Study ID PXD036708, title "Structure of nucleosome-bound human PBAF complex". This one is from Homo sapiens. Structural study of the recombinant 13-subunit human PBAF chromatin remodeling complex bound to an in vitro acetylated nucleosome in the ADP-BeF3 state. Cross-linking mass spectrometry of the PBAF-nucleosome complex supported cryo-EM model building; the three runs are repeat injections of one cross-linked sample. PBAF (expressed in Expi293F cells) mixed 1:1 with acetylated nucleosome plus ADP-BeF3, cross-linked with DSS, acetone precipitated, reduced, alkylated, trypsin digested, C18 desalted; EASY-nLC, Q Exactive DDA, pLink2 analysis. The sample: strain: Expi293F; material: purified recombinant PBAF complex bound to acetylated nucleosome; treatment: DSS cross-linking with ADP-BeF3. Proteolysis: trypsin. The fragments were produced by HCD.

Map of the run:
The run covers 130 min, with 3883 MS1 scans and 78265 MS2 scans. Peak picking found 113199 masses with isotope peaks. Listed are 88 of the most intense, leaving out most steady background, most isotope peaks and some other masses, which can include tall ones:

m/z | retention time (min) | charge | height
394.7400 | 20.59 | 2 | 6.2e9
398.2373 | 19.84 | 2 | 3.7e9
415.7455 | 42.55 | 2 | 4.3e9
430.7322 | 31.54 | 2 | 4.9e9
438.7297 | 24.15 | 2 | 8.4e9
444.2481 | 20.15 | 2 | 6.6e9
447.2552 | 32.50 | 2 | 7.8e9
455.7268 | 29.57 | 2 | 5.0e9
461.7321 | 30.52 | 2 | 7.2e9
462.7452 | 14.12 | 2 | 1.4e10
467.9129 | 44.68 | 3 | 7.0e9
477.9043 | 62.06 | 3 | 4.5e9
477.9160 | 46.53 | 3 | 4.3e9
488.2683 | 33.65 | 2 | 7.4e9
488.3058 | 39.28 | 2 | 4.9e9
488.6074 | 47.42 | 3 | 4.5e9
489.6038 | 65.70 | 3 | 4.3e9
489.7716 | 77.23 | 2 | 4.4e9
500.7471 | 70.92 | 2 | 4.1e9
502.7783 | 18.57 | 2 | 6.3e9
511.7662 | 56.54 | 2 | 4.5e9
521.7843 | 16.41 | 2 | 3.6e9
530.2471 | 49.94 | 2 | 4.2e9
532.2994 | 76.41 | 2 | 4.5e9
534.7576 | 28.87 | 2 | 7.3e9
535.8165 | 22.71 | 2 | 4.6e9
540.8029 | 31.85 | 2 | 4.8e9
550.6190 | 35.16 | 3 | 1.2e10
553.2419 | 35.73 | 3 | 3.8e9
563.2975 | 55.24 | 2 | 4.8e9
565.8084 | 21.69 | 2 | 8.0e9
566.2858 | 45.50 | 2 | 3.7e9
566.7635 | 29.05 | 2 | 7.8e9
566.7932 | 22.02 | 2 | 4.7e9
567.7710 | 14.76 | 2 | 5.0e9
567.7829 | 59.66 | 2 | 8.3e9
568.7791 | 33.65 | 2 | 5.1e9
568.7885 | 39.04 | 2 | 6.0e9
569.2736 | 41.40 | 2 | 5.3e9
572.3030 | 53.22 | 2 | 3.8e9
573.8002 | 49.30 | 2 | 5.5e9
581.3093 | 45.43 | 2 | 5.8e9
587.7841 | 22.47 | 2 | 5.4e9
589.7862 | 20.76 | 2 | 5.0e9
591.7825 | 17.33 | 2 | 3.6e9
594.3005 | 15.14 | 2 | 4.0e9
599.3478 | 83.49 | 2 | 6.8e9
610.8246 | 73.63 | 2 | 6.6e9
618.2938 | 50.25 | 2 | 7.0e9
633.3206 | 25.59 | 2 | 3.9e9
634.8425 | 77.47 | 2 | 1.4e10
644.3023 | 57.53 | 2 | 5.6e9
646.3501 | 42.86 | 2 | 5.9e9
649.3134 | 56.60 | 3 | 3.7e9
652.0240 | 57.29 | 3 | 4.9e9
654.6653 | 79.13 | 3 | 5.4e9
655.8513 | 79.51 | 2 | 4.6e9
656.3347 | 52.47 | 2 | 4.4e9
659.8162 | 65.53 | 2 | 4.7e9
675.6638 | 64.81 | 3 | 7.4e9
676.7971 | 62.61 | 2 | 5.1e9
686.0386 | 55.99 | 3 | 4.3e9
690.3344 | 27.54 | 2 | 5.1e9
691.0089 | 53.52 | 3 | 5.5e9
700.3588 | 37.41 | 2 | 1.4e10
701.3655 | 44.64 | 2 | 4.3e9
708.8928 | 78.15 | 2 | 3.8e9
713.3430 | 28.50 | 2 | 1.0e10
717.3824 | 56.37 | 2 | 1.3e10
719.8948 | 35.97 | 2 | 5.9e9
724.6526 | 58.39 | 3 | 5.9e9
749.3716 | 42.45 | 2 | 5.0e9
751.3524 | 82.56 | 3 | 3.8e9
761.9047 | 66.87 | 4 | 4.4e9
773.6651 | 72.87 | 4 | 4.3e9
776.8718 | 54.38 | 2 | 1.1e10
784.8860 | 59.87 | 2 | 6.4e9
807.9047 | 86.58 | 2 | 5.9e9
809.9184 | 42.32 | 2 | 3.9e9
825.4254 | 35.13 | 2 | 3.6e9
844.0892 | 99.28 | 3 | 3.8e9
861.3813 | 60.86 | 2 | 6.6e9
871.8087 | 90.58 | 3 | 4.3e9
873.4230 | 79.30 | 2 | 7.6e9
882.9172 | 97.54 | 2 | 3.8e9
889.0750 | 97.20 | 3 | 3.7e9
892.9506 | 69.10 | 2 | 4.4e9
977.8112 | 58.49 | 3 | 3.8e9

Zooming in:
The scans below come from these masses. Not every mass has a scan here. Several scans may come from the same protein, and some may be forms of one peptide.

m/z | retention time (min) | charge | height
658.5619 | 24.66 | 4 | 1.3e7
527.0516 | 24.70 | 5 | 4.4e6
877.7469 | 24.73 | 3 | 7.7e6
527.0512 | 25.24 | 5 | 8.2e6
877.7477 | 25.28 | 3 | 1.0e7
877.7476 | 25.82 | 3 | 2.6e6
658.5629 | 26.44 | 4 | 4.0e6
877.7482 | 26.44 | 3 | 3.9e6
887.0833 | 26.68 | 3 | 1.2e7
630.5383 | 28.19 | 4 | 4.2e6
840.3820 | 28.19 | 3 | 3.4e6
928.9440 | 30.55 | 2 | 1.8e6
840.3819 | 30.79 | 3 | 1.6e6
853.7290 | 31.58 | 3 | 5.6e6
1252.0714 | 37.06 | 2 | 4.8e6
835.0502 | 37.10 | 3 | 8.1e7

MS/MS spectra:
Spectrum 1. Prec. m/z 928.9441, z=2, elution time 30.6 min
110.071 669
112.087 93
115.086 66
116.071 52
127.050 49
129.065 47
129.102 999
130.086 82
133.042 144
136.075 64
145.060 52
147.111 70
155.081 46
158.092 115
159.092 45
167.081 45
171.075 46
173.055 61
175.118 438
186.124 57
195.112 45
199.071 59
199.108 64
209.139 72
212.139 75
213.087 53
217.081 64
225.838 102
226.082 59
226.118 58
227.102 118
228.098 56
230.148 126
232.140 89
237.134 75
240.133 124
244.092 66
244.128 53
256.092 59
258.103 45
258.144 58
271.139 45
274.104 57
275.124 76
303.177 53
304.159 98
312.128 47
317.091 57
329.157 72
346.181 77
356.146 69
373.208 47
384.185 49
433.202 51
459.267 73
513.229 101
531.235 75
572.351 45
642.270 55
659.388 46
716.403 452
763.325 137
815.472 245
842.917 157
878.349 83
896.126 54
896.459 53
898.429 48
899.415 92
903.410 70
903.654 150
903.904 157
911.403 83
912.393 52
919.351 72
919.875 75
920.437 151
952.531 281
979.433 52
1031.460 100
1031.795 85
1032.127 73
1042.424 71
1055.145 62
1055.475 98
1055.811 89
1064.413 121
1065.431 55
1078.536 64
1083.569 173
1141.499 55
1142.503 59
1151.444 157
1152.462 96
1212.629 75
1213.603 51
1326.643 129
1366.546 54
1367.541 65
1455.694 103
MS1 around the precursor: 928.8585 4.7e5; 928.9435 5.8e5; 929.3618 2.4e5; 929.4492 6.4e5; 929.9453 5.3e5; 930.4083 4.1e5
Leading candidate: GDTKENEMHVGSLLNGR
Match confidence: 99%
Source protein: AT-rich interactive domain-containing protein 2 (ARID2, Q68CP9)
Matched peaks: immonium H 110.071, y(7) 716.403, y(1) 175.118, y(9) 952.531, y(8) 815.472, y(10) 1083.569, y(15)^2 842.917, p-NH3^2 920.437, y(12) 1326.643, int. GSL-H2O 240.133, y(1)-NH3 158.092, y(13) 1455.694, b(5)-H2O 513.229, immonium R-NH3 112.087, y(2) 232.140, y(3) 346.181, b(5) 531.235, y(11) 1212.629, y(4) 459.267, y(3)-NH3 329.157, b(9) 1042.424, b(2) 173.055, b(10)+i 1142.503, b(3)-H2O 256.092, int. VGS-H2O 226.118, int. GSL 258.144, b(3) 274.104, b(10) 1141.499, int. VGS 244.128, a(2) 145.060, b(4)-H2O 384.185, y(6) 659.388, y(5) 572.351

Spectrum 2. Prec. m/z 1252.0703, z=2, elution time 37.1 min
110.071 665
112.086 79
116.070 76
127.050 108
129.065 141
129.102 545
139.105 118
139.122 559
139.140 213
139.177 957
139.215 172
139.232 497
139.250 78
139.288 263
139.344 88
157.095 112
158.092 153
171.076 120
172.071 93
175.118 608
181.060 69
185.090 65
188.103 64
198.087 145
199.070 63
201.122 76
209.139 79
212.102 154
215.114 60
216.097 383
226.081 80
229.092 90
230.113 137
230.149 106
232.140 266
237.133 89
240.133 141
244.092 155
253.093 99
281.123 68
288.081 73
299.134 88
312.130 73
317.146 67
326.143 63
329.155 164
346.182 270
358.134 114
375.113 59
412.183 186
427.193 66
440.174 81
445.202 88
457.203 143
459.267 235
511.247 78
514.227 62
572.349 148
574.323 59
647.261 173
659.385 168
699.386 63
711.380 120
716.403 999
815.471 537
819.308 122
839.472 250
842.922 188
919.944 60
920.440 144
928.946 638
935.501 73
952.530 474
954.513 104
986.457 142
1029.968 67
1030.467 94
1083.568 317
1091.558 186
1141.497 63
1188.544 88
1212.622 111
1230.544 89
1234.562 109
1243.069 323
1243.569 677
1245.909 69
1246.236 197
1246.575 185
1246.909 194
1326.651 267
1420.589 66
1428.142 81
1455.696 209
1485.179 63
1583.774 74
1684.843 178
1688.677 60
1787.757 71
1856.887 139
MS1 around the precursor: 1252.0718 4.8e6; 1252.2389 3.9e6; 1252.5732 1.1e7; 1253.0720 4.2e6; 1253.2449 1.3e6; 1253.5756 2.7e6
Against scan 1, this peptide measures about 646.25 Da heavier. Shared peaks include scan 1's y(7), y(8), y(9), y(10), y(11), y(12), y(13) and y(15)^2. Shifted by that mass: that scan's b(2) to 819.308 (b(9) here), b(9) to 1688.677 (b(16) here), b(10) to 1787.757 (b(17) here).
Leading candidate: GATNTSN[+0.9840]GDTKENEMHVGSLLNGR
Match confidence: 99%
Source protein: AT-rich interactive domain-containing protein 2 (ARID2, Q68CP9)
Matched peaks: y(7) 716.403, p-NH3^2 1243.569, immonium H 110.071, y(17)^2 928.946, y(1) 175.118, int. VG-CO 129.102, y(8) 815.471, y(9) 952.530, int. TN 216.097, p-H2O^2 1243.069, y(10) 1083.568, y(3) 346.182, y(12) 1326.651, y(2) 232.140, y(4) 459.267, y(13) 1455.696, y(15)^2 842.922, y(15) 1684.843, b(7) 647.261, y(6) 659.385, y(3)-NH3 329.155, int. EN 244.092, b(3)-H2O 212.102, y(1)-NH3 158.092, y(5) 572.349, int. TN-H2O 198.087, y(17)-NH3^2 920.440, y(18)^2 986.457, b(2) 129.065, y(17) 1856.887, b(3) 230.113, b(9) 819.308, int. VG 157.095, y(11) 1212.622, int. TK 230.149, y(19)^2+i 1030.467, int. NG 172.071, int. HV 237.133, b(5) 445.202, int. TNT-H2O 299.134, int. EN-H2O 226.081, immonium R-NH3 112.086, int. HV-CO 209.139, int. SL 201.122, int. N[+0.9840]GD 288.081, y(9)-NH3 935.501, b(17) 1787.757, int. TNT 317.146, y(19)^2 1029.968, b(14) 1420.589, b(5)-H2O 427.193, int. TN-CO 188.103, b(4)-H2O 326.143, b(6)-H2O 514.227, y(2)-NH3 215.114, y(17)-H2O^2 919.944, b(16) 1688.677, int. SN[+0.9840]GD 375.113

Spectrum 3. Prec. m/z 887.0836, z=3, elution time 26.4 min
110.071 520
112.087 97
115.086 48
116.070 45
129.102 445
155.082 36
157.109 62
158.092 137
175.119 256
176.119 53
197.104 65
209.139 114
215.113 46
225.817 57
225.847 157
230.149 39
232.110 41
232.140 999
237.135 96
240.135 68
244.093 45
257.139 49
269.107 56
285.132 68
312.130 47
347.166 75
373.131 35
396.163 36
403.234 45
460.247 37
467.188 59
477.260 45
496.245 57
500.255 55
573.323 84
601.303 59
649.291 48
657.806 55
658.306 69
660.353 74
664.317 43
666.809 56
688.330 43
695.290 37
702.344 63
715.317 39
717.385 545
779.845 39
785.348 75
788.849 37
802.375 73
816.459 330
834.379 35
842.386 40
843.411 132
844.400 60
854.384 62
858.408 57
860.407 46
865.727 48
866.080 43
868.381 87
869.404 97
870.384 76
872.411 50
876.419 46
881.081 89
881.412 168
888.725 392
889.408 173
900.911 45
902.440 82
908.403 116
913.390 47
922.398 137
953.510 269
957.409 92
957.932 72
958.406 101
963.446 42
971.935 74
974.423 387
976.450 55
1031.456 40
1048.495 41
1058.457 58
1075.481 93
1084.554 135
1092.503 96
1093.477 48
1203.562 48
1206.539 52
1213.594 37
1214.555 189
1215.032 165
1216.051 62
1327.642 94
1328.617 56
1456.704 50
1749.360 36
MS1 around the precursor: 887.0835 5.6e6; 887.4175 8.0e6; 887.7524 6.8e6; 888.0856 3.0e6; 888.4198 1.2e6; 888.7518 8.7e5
Relative to scan 2, this peptide measures about 156.10 Da heavier. Recurring here: scan 2's y(1) and y(2). Shifted by that mass: scan 2's b(5) to 601.303 (b(6) here).
Leading candidate: RGATNTSNGDTKENEMHVGSLLN[+0.9840]GR
Match confidence: 99%
Source protein: AT-rich interactive domain-containing protein 2 (ARID2, Q68CP9)
Matched peaks: y(2) 232.140, y(7) 717.385, immonium H 110.071, b(10) 974.423, y(8) 816.459, y(9) 953.510, y(1) 175.119, b(23)^2 1214.555, p-NH3^3 881.412, y(23)-NH3^2 1215.032, y(1)-NH3 158.092, b(17)^2 922.398, y(10) 1084.554, y(15)^2 843.411, int. HV-CO 209.139, b(10)-NH3+i 958.406, immonium R-NH3 112.087, int. HV 237.135, y(12) 1327.642, b(11) 1075.481, b(10)-NH3 957.409, p-H2O^3 881.081, b(8)-NH3 785.348, y(3) 347.166, b(18)^2 971.935, b(8) 802.375, b(13)-H2O^2+i 658.306, b(2)-NH3 197.104, y(1)-H2O 157.109, b(6) 601.303, b(11)-NH3 1058.457, int. MH 269.107, b(13)^2 666.809, b(5) 500.255, b(13)-H2O^2 657.806, b(12) 1203.562, b(17)-H2O^2 913.390, y(2)-NH3 215.113, int. EN 244.093, y(9)^2 477.260, y(12)^2 664.317, b(7) 688.330, int. TK 230.149, b(14)-NH3^2 715.317, b(15)-NH3^2 779.845, y(4) 460.247, y(11) 1213.594, int. ENE 373.131

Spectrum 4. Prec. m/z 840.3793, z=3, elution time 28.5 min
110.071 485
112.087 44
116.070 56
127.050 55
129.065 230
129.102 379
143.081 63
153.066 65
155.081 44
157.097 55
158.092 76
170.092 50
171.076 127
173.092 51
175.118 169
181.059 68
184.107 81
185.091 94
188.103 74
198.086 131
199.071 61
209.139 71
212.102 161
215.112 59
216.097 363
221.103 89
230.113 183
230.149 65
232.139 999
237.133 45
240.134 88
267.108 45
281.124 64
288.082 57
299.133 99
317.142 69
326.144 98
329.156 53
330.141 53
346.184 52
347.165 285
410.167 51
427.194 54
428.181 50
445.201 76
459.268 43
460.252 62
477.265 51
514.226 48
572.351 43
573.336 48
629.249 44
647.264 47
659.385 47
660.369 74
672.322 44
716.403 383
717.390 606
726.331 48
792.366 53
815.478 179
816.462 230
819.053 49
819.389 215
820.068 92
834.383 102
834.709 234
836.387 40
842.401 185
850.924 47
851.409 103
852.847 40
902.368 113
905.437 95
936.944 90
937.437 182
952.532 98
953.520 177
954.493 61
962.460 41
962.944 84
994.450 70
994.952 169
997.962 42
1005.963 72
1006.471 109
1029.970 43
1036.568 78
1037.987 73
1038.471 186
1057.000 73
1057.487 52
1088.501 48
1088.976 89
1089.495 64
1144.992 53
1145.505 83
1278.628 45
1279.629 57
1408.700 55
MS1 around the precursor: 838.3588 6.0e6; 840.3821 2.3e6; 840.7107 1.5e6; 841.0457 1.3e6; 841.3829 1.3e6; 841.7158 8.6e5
Against scan 2, the neutral mass is about 15.99 Da heavier. The peaks in common include scan 2's b(2), b(3), b(5), y(1) and y(2). Shifted by that mass, divided by the ion's charge: that scan's y(18)^2 to 994.450.
Leading candidate: GATNTSNGDTKENEM[+15.9949]HVGSLLN[+0.9840]GR
Match confidence: 95%
Source protein: AT-rich interactive domain-containing protein 2 (ARID2, Q68CP9)
Matched peaks: y(2) 232.139, y(7) 717.390, immonium H 110.071, int. VG-CO 129.102, int. TN 216.097, y(3) 347.165, p-NH3^3 834.709, b(2) 129.065, y(8) 816.462, y(15)-H2O^2 842.401, b(3) 230.113, y(17)^2 937.437, y(9) 953.520, y(1) 175.118, b(3)-H2O 212.102, int. TN-H2O 198.086, y(15)^2 851.409, p-H2O^3 834.383, b(4)-H2O 326.144, y(17)-CH4SO^2 905.437, y(21)^2 1145.505, b(5) 445.201, y(1)-NH3 158.092, int. TN-CO 188.103, y(6) 660.369, y(19)^2 1037.987, int. HV-CO 209.139, y(18)^2 994.450, int. TK 230.149, y(4) 460.252, y(2)-NH3 215.112, int. VG 157.097, b(5)-H2O 427.194, y(3)-NH3 330.141, y(3)-H2O 329.156, y(14)-NH3^2 792.366, y(9)^2 477.265, int. AT 173.092, b(5)-NH3 428.181, p-CH4SO^3 819.053, b(6)-H2O 514.226, y(5) 573.336, y(20)^2 1088.501, int. HV 237.133, b(7)-NH3 629.249, y(12)^2 672.322, immonium R-NH3 112.087, int. AT-H2O 155.081, y(18)-CH4SO^2 962.460

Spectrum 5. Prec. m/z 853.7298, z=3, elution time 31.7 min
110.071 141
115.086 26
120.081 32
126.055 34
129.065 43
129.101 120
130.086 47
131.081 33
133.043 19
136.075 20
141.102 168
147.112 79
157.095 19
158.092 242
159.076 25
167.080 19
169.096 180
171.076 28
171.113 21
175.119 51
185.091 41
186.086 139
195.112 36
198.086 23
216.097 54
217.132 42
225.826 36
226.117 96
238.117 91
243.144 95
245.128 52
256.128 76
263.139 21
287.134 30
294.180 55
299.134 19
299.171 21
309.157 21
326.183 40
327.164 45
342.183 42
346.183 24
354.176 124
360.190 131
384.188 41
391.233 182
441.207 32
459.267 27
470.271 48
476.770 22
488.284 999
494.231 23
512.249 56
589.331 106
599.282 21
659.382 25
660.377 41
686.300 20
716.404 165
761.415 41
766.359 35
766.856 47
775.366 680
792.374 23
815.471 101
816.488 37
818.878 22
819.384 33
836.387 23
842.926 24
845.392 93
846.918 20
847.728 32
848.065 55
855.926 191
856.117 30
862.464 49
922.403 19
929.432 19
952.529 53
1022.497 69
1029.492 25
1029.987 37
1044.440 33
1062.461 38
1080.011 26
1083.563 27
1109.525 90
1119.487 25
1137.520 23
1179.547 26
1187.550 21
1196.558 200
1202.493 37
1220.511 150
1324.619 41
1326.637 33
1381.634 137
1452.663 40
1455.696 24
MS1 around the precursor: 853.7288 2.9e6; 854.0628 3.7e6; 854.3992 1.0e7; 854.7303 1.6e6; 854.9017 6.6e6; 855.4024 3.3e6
Compared with scan 2, this peptide measures about 56.04 Da heavier. Recurring here: scan 2's y(4), y(6), y(7), y(8), y(9), y(10), y(13) and y(15)^2.
Leading candidate: [+57.0215]-GATNTSNGDTKENEMHVGSLLNGR
Match confidence: 70%
Lower-ranked matches: something else (30%)
Source protein: AT-rich interactive domain-containing protein 2 (ARID2, Q68CP9), if the peptide is right
Matched peaks: a(2) 158.092, y(7) 716.404, immonium H 110.071, b(2) 186.086, y(8) 815.471, p-NH3^3 848.065, y(9) 952.529, y(1) 175.119, y(19)^2+i 1029.987, p-H2O^3 847.728, b(3) 287.134, y(4) 459.267, y(10) 1083.563, y(20)^2 1080.011, y(19)^2 1029.492, y(6) 659.382, y(3) 346.183, y(15)^2 842.926, y(13) 1455.696, y(9)^2 476.770, y(22)^2 1187.550, b(17)^2 922.403

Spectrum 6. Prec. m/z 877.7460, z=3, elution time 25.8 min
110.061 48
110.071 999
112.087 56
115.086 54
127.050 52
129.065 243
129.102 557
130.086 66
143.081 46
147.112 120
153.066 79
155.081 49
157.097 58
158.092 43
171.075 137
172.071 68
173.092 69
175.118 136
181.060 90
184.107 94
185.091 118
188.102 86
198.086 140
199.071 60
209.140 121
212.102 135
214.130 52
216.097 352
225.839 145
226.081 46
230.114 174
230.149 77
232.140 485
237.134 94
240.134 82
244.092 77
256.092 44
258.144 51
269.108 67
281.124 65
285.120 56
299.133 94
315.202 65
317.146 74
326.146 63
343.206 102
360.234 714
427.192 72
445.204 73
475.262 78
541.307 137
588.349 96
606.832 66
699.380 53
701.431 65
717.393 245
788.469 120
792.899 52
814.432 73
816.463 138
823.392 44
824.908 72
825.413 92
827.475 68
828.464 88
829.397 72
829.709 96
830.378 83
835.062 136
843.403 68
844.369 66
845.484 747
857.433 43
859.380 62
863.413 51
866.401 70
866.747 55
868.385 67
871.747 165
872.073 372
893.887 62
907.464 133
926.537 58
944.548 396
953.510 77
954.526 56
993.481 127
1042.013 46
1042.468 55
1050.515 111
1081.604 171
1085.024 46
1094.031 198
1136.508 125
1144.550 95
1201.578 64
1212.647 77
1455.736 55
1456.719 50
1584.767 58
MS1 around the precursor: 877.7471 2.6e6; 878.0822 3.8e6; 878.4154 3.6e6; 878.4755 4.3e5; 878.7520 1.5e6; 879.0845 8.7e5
Relative to scan 2, the neutral mass is about 128.09 Da heavier. Shared peaks include scan 2's b(2), b(3) and b(5). Moved by the same mass, divided by the ion's charge: that scan's y(2) to 360.234 (y(3) here), y(18)^2 to 1050.515 (y(19)^2 here), y(19)^2 to 1094.031 (y(20)^2 here).
Leading candidate: GATNTSNGDTKENEMHVGSLLN[+0.9840]GRK
Match confidence: 99%
Source protein: AT-rich interactive domain-containing protein 2 (ARID2, Q68CP9)
Matched peaks: immonium H 110.071, y(8) 845.484, y(3) 360.234, y(1)-H2O 129.102, y(9) 944.548, p-NH3^3 872.073, int. TN 216.097, b(2) 129.065, y(20)^2 1094.031, b(3) 230.114, y(10) 1081.604, p-H2O^3 871.747, int. TN-H2O 198.086, y(10)^2 541.307, y(23)^3 835.062, b(3)-H2O 212.102, y(16)^2 907.464, y(18)^2 993.481, b(22)^2 1136.508, int. HV-CO 209.140, y(1) 147.112, y(7) 788.469, y(19)^2 1050.515, y(3)-NH3 343.206, y(5) 588.349, y(21)^2 1144.550, int. HV 237.134, int. TNT-H2O 299.133, y(8)-NH3 828.464, int. TN-CO 188.102, int. KE-H2O 240.134, y(4) 475.262, int. TK 230.149, int. EN 244.092, y(11) 1212.647, int. TNT 317.146, b(5) 445.204, b(5)-H2O 427.192, int. AT 173.092, int. NG 172.071, y(8)-H2O 827.475, int. MH 269.108, y(11)^2 606.832, y(1)-NH3 130.086, b(16)^2 844.369, y(6) 701.431, y(22)^2 1201.578, b(4)-H2O 326.146, b(17)^2 893.887, y(9)-H2O 926.537, y(14) 1584.767, int. VG 157.097, immonium R-NH3 112.087, y(13) 1455.736, int. GR 214.130, y(14)^2 792.899, int. KE 258.144, int. AT-H2O 155.081, y(20)-H2O^2 1085.024, int. EN-H2O 226.081, y(19)-NH3^2 1042.013

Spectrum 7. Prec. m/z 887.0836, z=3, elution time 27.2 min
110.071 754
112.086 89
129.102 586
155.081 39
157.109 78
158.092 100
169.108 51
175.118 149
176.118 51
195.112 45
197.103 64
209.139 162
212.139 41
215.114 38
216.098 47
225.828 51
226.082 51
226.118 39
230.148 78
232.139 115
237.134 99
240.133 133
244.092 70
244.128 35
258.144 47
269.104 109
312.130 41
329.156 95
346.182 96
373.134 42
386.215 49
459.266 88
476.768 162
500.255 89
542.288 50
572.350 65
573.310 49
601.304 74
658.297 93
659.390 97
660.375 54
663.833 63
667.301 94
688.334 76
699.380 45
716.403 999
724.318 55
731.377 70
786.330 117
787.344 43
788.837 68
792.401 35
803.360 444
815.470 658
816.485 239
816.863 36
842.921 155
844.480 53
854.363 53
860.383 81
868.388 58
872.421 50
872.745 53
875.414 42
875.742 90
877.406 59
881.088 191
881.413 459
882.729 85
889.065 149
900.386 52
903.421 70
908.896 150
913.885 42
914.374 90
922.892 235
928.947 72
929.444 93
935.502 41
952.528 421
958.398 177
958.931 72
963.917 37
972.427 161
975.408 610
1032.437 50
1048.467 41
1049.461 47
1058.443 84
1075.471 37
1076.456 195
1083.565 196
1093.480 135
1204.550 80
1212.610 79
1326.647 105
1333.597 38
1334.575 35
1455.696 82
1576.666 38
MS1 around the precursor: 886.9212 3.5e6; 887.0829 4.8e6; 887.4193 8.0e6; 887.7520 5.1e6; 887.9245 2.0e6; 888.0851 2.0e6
Same precursor as scan 3. A modification may sit on another residue here, which would move the fragments between the two sites. The peaks in common include scan 3's b(5), b(6), b(7), y(1) and y(2).
Leading candidate: RGATNTSN[+0.9840]GDTKENEMHVGSLLNGR
Match confidence: 99%
Source protein: AT-rich interactive domain-containing protein 2 (ARID2, Q68CP9)
Matched peaks: y(7) 716.403, immonium H 110.071, y(8) 815.470, b(10) 975.408, p-NH3^3 881.413, b(8) 803.360, y(9) 952.528, b(17)^2 922.892, y(10) 1083.565, b(11) 1076.456, p-H2O^3 881.088, int. HV-CO 209.139, y(9)^2 476.768, b(18)^2 972.427, y(15)^2 842.921, y(1) 175.118, int. KE-H2O 240.133, b(8)-NH3 786.330, y(2) 232.139, int. MH 269.104, y(12) 1326.647, y(1)-NH3 158.092, int. HV 237.134, y(3) 346.182, y(3)-NH3 329.156, b(13)^2 667.301, b(13)-H2O^2 658.297, y(17)^2+i 929.444, b(17)-NH3^2 914.374, immonium R-NH3 112.086, b(5) 500.255, y(4) 459.266, b(11)-H2O 1058.443, y(13) 1455.696, b(9) 860.383, b(12) 1204.550, y(11) 1212.610, int. TK 230.148, y(1)-H2O 157.109, b(7) 688.334, b(6) 601.304, y(17)^2 928.947, int. EN 244.092, b(15)^2 788.837, y(5) 572.350, b(2)-NH3 197.103, y(12)^2 663.833, b(14)^2 724.318, b(16)^2 854.363, int. EN-H2O 226.082, y(10)^2 542.288, a(6) 573.310, b(4) 386.215, a(11)+i 1049.461, int. KE 258.144, int. TN 216.098, y(7)-NH3 699.380, b(17)-H2O^2 913.885, int. ENE 373.134, int. TK-H2O 212.139, y(9)-NH3 935.502, a(11) 1048.467, int. VGS-H2O 226.118, b(15) 1576.666, y(2)-NH3 215.114, b(13) 1333.597, b(18)-NH3^2 963.917, y(14)^2 792.401, int. VGS 244.128

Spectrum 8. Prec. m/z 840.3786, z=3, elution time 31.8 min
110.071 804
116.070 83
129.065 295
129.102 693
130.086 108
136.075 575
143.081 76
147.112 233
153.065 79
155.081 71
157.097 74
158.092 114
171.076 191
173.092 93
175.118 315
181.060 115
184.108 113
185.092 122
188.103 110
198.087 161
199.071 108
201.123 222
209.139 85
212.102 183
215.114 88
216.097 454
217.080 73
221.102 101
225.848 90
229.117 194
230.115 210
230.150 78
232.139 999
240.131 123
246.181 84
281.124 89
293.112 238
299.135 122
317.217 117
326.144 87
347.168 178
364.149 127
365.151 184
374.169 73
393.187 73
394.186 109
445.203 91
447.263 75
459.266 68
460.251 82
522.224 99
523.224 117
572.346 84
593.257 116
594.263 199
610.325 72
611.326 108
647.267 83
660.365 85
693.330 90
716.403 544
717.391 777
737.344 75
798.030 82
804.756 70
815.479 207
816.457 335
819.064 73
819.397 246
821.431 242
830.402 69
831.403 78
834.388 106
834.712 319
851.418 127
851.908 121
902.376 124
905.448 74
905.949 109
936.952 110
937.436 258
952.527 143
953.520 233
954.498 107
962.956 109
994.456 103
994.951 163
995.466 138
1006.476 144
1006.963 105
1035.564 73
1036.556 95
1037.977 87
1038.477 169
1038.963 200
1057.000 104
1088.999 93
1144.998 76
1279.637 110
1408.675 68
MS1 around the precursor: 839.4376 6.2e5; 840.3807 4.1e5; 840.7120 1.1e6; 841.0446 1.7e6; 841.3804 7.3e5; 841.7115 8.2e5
The same precursor as scan 4, but 3 min later. Shared peaks include scan 4's y(6), y(7), y(8), y(9), y(15)^2, y(17)^2, y(18)^2 and y(19)^2.
Leading candidate: GATNTSNGDTKENEM[+15.9949]HVGSLLN[+0.9840]GR
Match confidence: 99%
Source protein: AT-rich interactive domain-containing protein 2 (ARID2, Q68CP9)
Matched peaks: y(2) 232.139, immonium H 110.071, y(7) 717.391, y(8) 816.457, p-NH3^3 834.712, y(1) 175.118, b(2) 129.065, y(17)^2 937.436, y(9) 953.520, b(3) 230.115, b(3)-H2O 212.102, y(3) 347.168, y(19)^2+i 1038.477, y(18)^2+i 994.951, y(15)^2 851.418, y(1)-NH3 158.092, y(12)-CH4SO 1279.637, p-H2O^3 834.388, y(18)^2 994.456, y(10)-CH4SO 1036.556, b(5) 445.203, y(2)-NH3 215.114, b(4)-H2O 326.144, y(19)^2 1037.977, y(6) 660.365, y(4) 460.251, y(13)-CH4SO 1408.675

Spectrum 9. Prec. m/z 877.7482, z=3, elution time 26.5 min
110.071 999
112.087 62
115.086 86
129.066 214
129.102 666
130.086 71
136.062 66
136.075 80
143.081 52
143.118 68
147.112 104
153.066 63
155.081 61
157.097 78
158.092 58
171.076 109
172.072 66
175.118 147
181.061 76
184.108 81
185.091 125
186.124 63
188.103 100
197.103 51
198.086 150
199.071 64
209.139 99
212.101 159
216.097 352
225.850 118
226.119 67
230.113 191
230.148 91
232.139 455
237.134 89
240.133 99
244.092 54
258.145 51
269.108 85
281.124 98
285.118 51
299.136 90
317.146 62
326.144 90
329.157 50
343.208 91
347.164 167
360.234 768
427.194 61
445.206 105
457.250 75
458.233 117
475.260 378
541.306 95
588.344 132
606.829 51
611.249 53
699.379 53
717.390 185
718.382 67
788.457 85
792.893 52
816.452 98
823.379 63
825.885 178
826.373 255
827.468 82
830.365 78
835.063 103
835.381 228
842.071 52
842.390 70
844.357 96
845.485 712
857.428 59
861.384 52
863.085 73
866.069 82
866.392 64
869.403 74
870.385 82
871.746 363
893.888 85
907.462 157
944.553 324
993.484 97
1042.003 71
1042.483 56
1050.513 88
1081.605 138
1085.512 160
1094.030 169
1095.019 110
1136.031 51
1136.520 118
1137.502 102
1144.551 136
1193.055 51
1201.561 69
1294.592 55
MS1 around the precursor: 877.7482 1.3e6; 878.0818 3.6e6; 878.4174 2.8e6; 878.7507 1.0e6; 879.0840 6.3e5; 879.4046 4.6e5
The same precursor as scan 6. The peaks in common include that scan's y(14)^2, y(16)^2, y(18)^2, y(19)^2, y(20)^2, y(21)^2, y(22)^2 and y(23)^3.
Leading candidate: GATNTSNGDTKENEMHVGSLLN[+0.9840]GRK
Match confidence: 99%
Source protein: AT-rich interactive domain-containing protein 2 (ARID2, Q68CP9)
Matched peaks: immonium H 110.071, y(3) 360.234, y(8) 845.485, y(1)-H2O 129.102, y(4) 475.260, p-H2O^3 871.746, int. TN 216.097, y(9) 944.553, b(2) 129.066, b(3) 230.113, y(20)^2 1094.030, y(20)-NH3^2 1085.512, b(3)-H2O 212.101, y(16)^2 907.462, int. TN-H2O 198.086, y(10) 1081.605, y(21)^2 1144.551, y(5) 588.344, b(22)^2 1136.520, y(4)-NH3 458.233, b(5) 445.206, y(1) 147.112, y(23)^3 835.063, int. TN-CO 188.103, int. HV-CO 209.139, int. KE-H2O 240.133, y(18)^2 993.484, b(16)^2 844.357, y(10)^2 541.306, y(3)-NH3 343.208, int. TK 230.148, int. TNT-H2O 299.136, b(4)-H2O 326.144, int. HV 237.134, y(19)^2 1050.513, int. MH 269.108, y(7) 788.457, b(17)^2 893.888, y(8)-H2O 827.468, int. VG 157.097, y(4)-H2O 457.250, y(1)-NH3 130.086, y(19)-NH3^2 1042.003, y(22)^2 1201.561, int. NG 172.072, immonium R-NH3 112.087, int. TNT 317.146, b(5)-H2O 427.194, int. EN 244.092, y(14)^2 792.893, int. KE 258.145, y(11)^2 606.829, y(22)-NH3^2 1193.055, y(21)-NH3^2 1136.031, int. N[+0.9840]GR 329.157

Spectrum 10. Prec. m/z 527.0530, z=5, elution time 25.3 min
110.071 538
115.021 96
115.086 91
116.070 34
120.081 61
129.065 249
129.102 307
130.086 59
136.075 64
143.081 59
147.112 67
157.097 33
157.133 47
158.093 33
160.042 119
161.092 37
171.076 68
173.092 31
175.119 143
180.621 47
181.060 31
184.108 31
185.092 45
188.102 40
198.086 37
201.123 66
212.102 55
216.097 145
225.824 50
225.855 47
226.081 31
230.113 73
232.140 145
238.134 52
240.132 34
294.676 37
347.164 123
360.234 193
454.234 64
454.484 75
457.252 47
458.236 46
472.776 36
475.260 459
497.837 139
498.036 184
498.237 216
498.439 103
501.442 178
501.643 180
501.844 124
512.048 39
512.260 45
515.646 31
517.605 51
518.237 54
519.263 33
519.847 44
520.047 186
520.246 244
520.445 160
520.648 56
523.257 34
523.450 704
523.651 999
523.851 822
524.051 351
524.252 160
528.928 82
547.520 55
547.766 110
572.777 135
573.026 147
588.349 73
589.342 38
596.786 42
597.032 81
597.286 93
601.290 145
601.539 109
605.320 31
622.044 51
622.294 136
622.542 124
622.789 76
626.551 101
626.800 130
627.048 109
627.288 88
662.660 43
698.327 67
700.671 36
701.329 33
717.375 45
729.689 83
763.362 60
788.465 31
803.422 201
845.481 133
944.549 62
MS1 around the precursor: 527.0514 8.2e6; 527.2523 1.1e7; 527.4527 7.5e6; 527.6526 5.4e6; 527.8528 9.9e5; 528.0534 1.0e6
The same neutral mass as scan 9, in a different charge state. The peaks in common include that scan's b(3), y(1), y(3), y(4), y(5), y(7), y(8) and y(9).
Leading candidate: GATNTSNGDTKENEMHVGSLLN[+0.9840]GRK
Match confidence: 99%
Source protein: AT-rich interactive domain-containing protein 2 (ARID2, Q68CP9)
Matched peaks: p-NH3^5 523.651, p-NH3^5+i 523.851, p-H2O^5 523.450, immonium H 110.071, y(4) 475.260, p-NH3^5+2i 524.051, y(1)-H2O 129.102, b(2) 129.065, y(3) 360.234, y(23)^5+i 501.643, y(23)^5 501.442, p-NH3^5+3i 524.252, y(8) 845.481, y(23)^5+2i 501.844, y(20)^3 729.689, y(14)^3 528.928, b(3) 230.113, y(5) 588.349, y(1) 147.112, y(9) 944.549, y(21)^3 763.362, y(1)-NH3 130.086, b(3)-H2O 212.102, y(4)^2 238.134, y(3)^2 180.621, y(4)-H2O 457.252, y(4)-NH3 458.236, y(18)^3 662.660, y(5)^2 294.676, y(9)^2 472.776, y(19)^3 700.671, y(24)^5 515.646, y(7) 788.465

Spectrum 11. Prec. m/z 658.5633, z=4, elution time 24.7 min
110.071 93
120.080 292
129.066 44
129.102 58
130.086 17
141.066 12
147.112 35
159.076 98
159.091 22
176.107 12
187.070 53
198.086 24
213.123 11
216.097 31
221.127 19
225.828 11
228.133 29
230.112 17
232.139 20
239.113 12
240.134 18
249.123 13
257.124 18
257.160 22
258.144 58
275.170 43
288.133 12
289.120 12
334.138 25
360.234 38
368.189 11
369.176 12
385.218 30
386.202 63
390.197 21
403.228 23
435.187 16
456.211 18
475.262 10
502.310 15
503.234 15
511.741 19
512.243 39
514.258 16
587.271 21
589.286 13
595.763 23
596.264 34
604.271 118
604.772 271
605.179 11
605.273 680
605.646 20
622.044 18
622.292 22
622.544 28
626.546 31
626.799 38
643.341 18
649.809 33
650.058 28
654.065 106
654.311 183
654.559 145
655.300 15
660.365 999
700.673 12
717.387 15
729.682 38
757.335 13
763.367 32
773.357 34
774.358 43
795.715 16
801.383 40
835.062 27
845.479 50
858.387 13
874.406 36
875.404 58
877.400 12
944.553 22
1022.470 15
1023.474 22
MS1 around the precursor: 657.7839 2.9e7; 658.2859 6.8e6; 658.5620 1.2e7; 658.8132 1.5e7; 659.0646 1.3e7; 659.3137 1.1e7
The same neutral mass as scan 9, at another charge, but 2 min earlier. Shared peaks include that scan's b(2), b(3), y(1), y(3), y(4), y(8), y(9) and y(23)^3.
Leading candidate: GATNTSNGDTKENEMHVGSLLN[+0.9840]GRK
Match confidence: 90%
Source protein: AT-rich interactive domain-containing protein 2 (ARID2, Q68CP9)
Matched peaks: p-NH3^4 654.311, p-NH3^4+i 654.559, p-H2O^4 654.065, immonium H 110.071, y(1)-H2O 129.102, y(8) 845.479, b(2) 129.066, y(22)^3 801.383, y(20)^3 729.682, y(23)^4+i 626.799, y(3) 360.234, y(1) 147.112, b(17)^3 596.264, y(21)^3 763.367, y(23)^4 626.546, y(23)^3 835.062, y(9) 944.553, y(4)^3 159.091, y(1)-NH3 130.086, b(3) 230.112, y(19)^3 700.673, y(4) 475.262

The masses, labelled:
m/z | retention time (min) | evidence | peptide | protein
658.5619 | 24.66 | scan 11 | GATNTSNGDTKENEMHVGSLLN[+0.9840]GRK | ARID2
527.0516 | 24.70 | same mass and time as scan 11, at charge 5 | GATNTSNGDTKENEMHVGSLLN[+0.9840]GRK | ARID2
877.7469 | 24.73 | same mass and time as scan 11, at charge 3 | GATNTSNGDTKENEMHVGSLLN[+0.9840]GRK | ARID2
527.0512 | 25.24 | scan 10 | GATNTSNGDTKENEMHVGSLLN[+0.9840]GRK | ARID2
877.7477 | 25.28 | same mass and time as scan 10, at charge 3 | GATNTSNGDTKENEMHVGSLLN[+0.9840]GRK | ARID2
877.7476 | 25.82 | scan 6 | GATNTSNGDTKENEMHVGSLLN[+0.9840]GRK | ARID2
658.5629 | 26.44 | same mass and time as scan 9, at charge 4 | GATNTSNGDTKENEMHVGSLLN[+0.9840]GRK | ARID2
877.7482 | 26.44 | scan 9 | GATNTSNGDTKENEMHVGSLLN[+0.9840]GRK | ARID2
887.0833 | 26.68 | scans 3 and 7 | RGATNTSNGDTKENEMHVGSLLN[+0.9840]GR | ARID2
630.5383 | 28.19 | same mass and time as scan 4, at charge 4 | GATNTSNGDTKENEM[+15.9949]HVGSLLN[+0.9840]GR | ARID2
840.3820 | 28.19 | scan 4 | GATNTSNGDTKENEM[+15.9949]HVGSLLN[+0.9840]GR | ARID2
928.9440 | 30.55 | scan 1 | GDTKENEMHVGSLLNGR | ARID2
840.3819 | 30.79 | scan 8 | GATNTSNGDTKENEM[+15.9949]HVGSLLN[+0.9840]GR | ARID2
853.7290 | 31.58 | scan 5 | [+57.0215]-GATNTSNGDTKENEMHVGSLLNGR (uncertain) | ARID2, if the peptide is right
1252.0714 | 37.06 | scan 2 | GATNTSN[+0.9840]GDTKENEMHVGSLLNGR | ARID2
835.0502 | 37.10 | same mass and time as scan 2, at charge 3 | GATNTSN[+0.9840]GDTKENEMHVGSLLNGR | ARID2

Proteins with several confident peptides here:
- Scans 1, 2, 3, 4, 6, 7, 8, 9, 10 and 11: 4 peptides of AT-rich interactive domain-containing protein 2 (ARID2, Q68CP9). These scans cover residues 1273-1298 of its 1835 residues. Scan 5 may belong here too.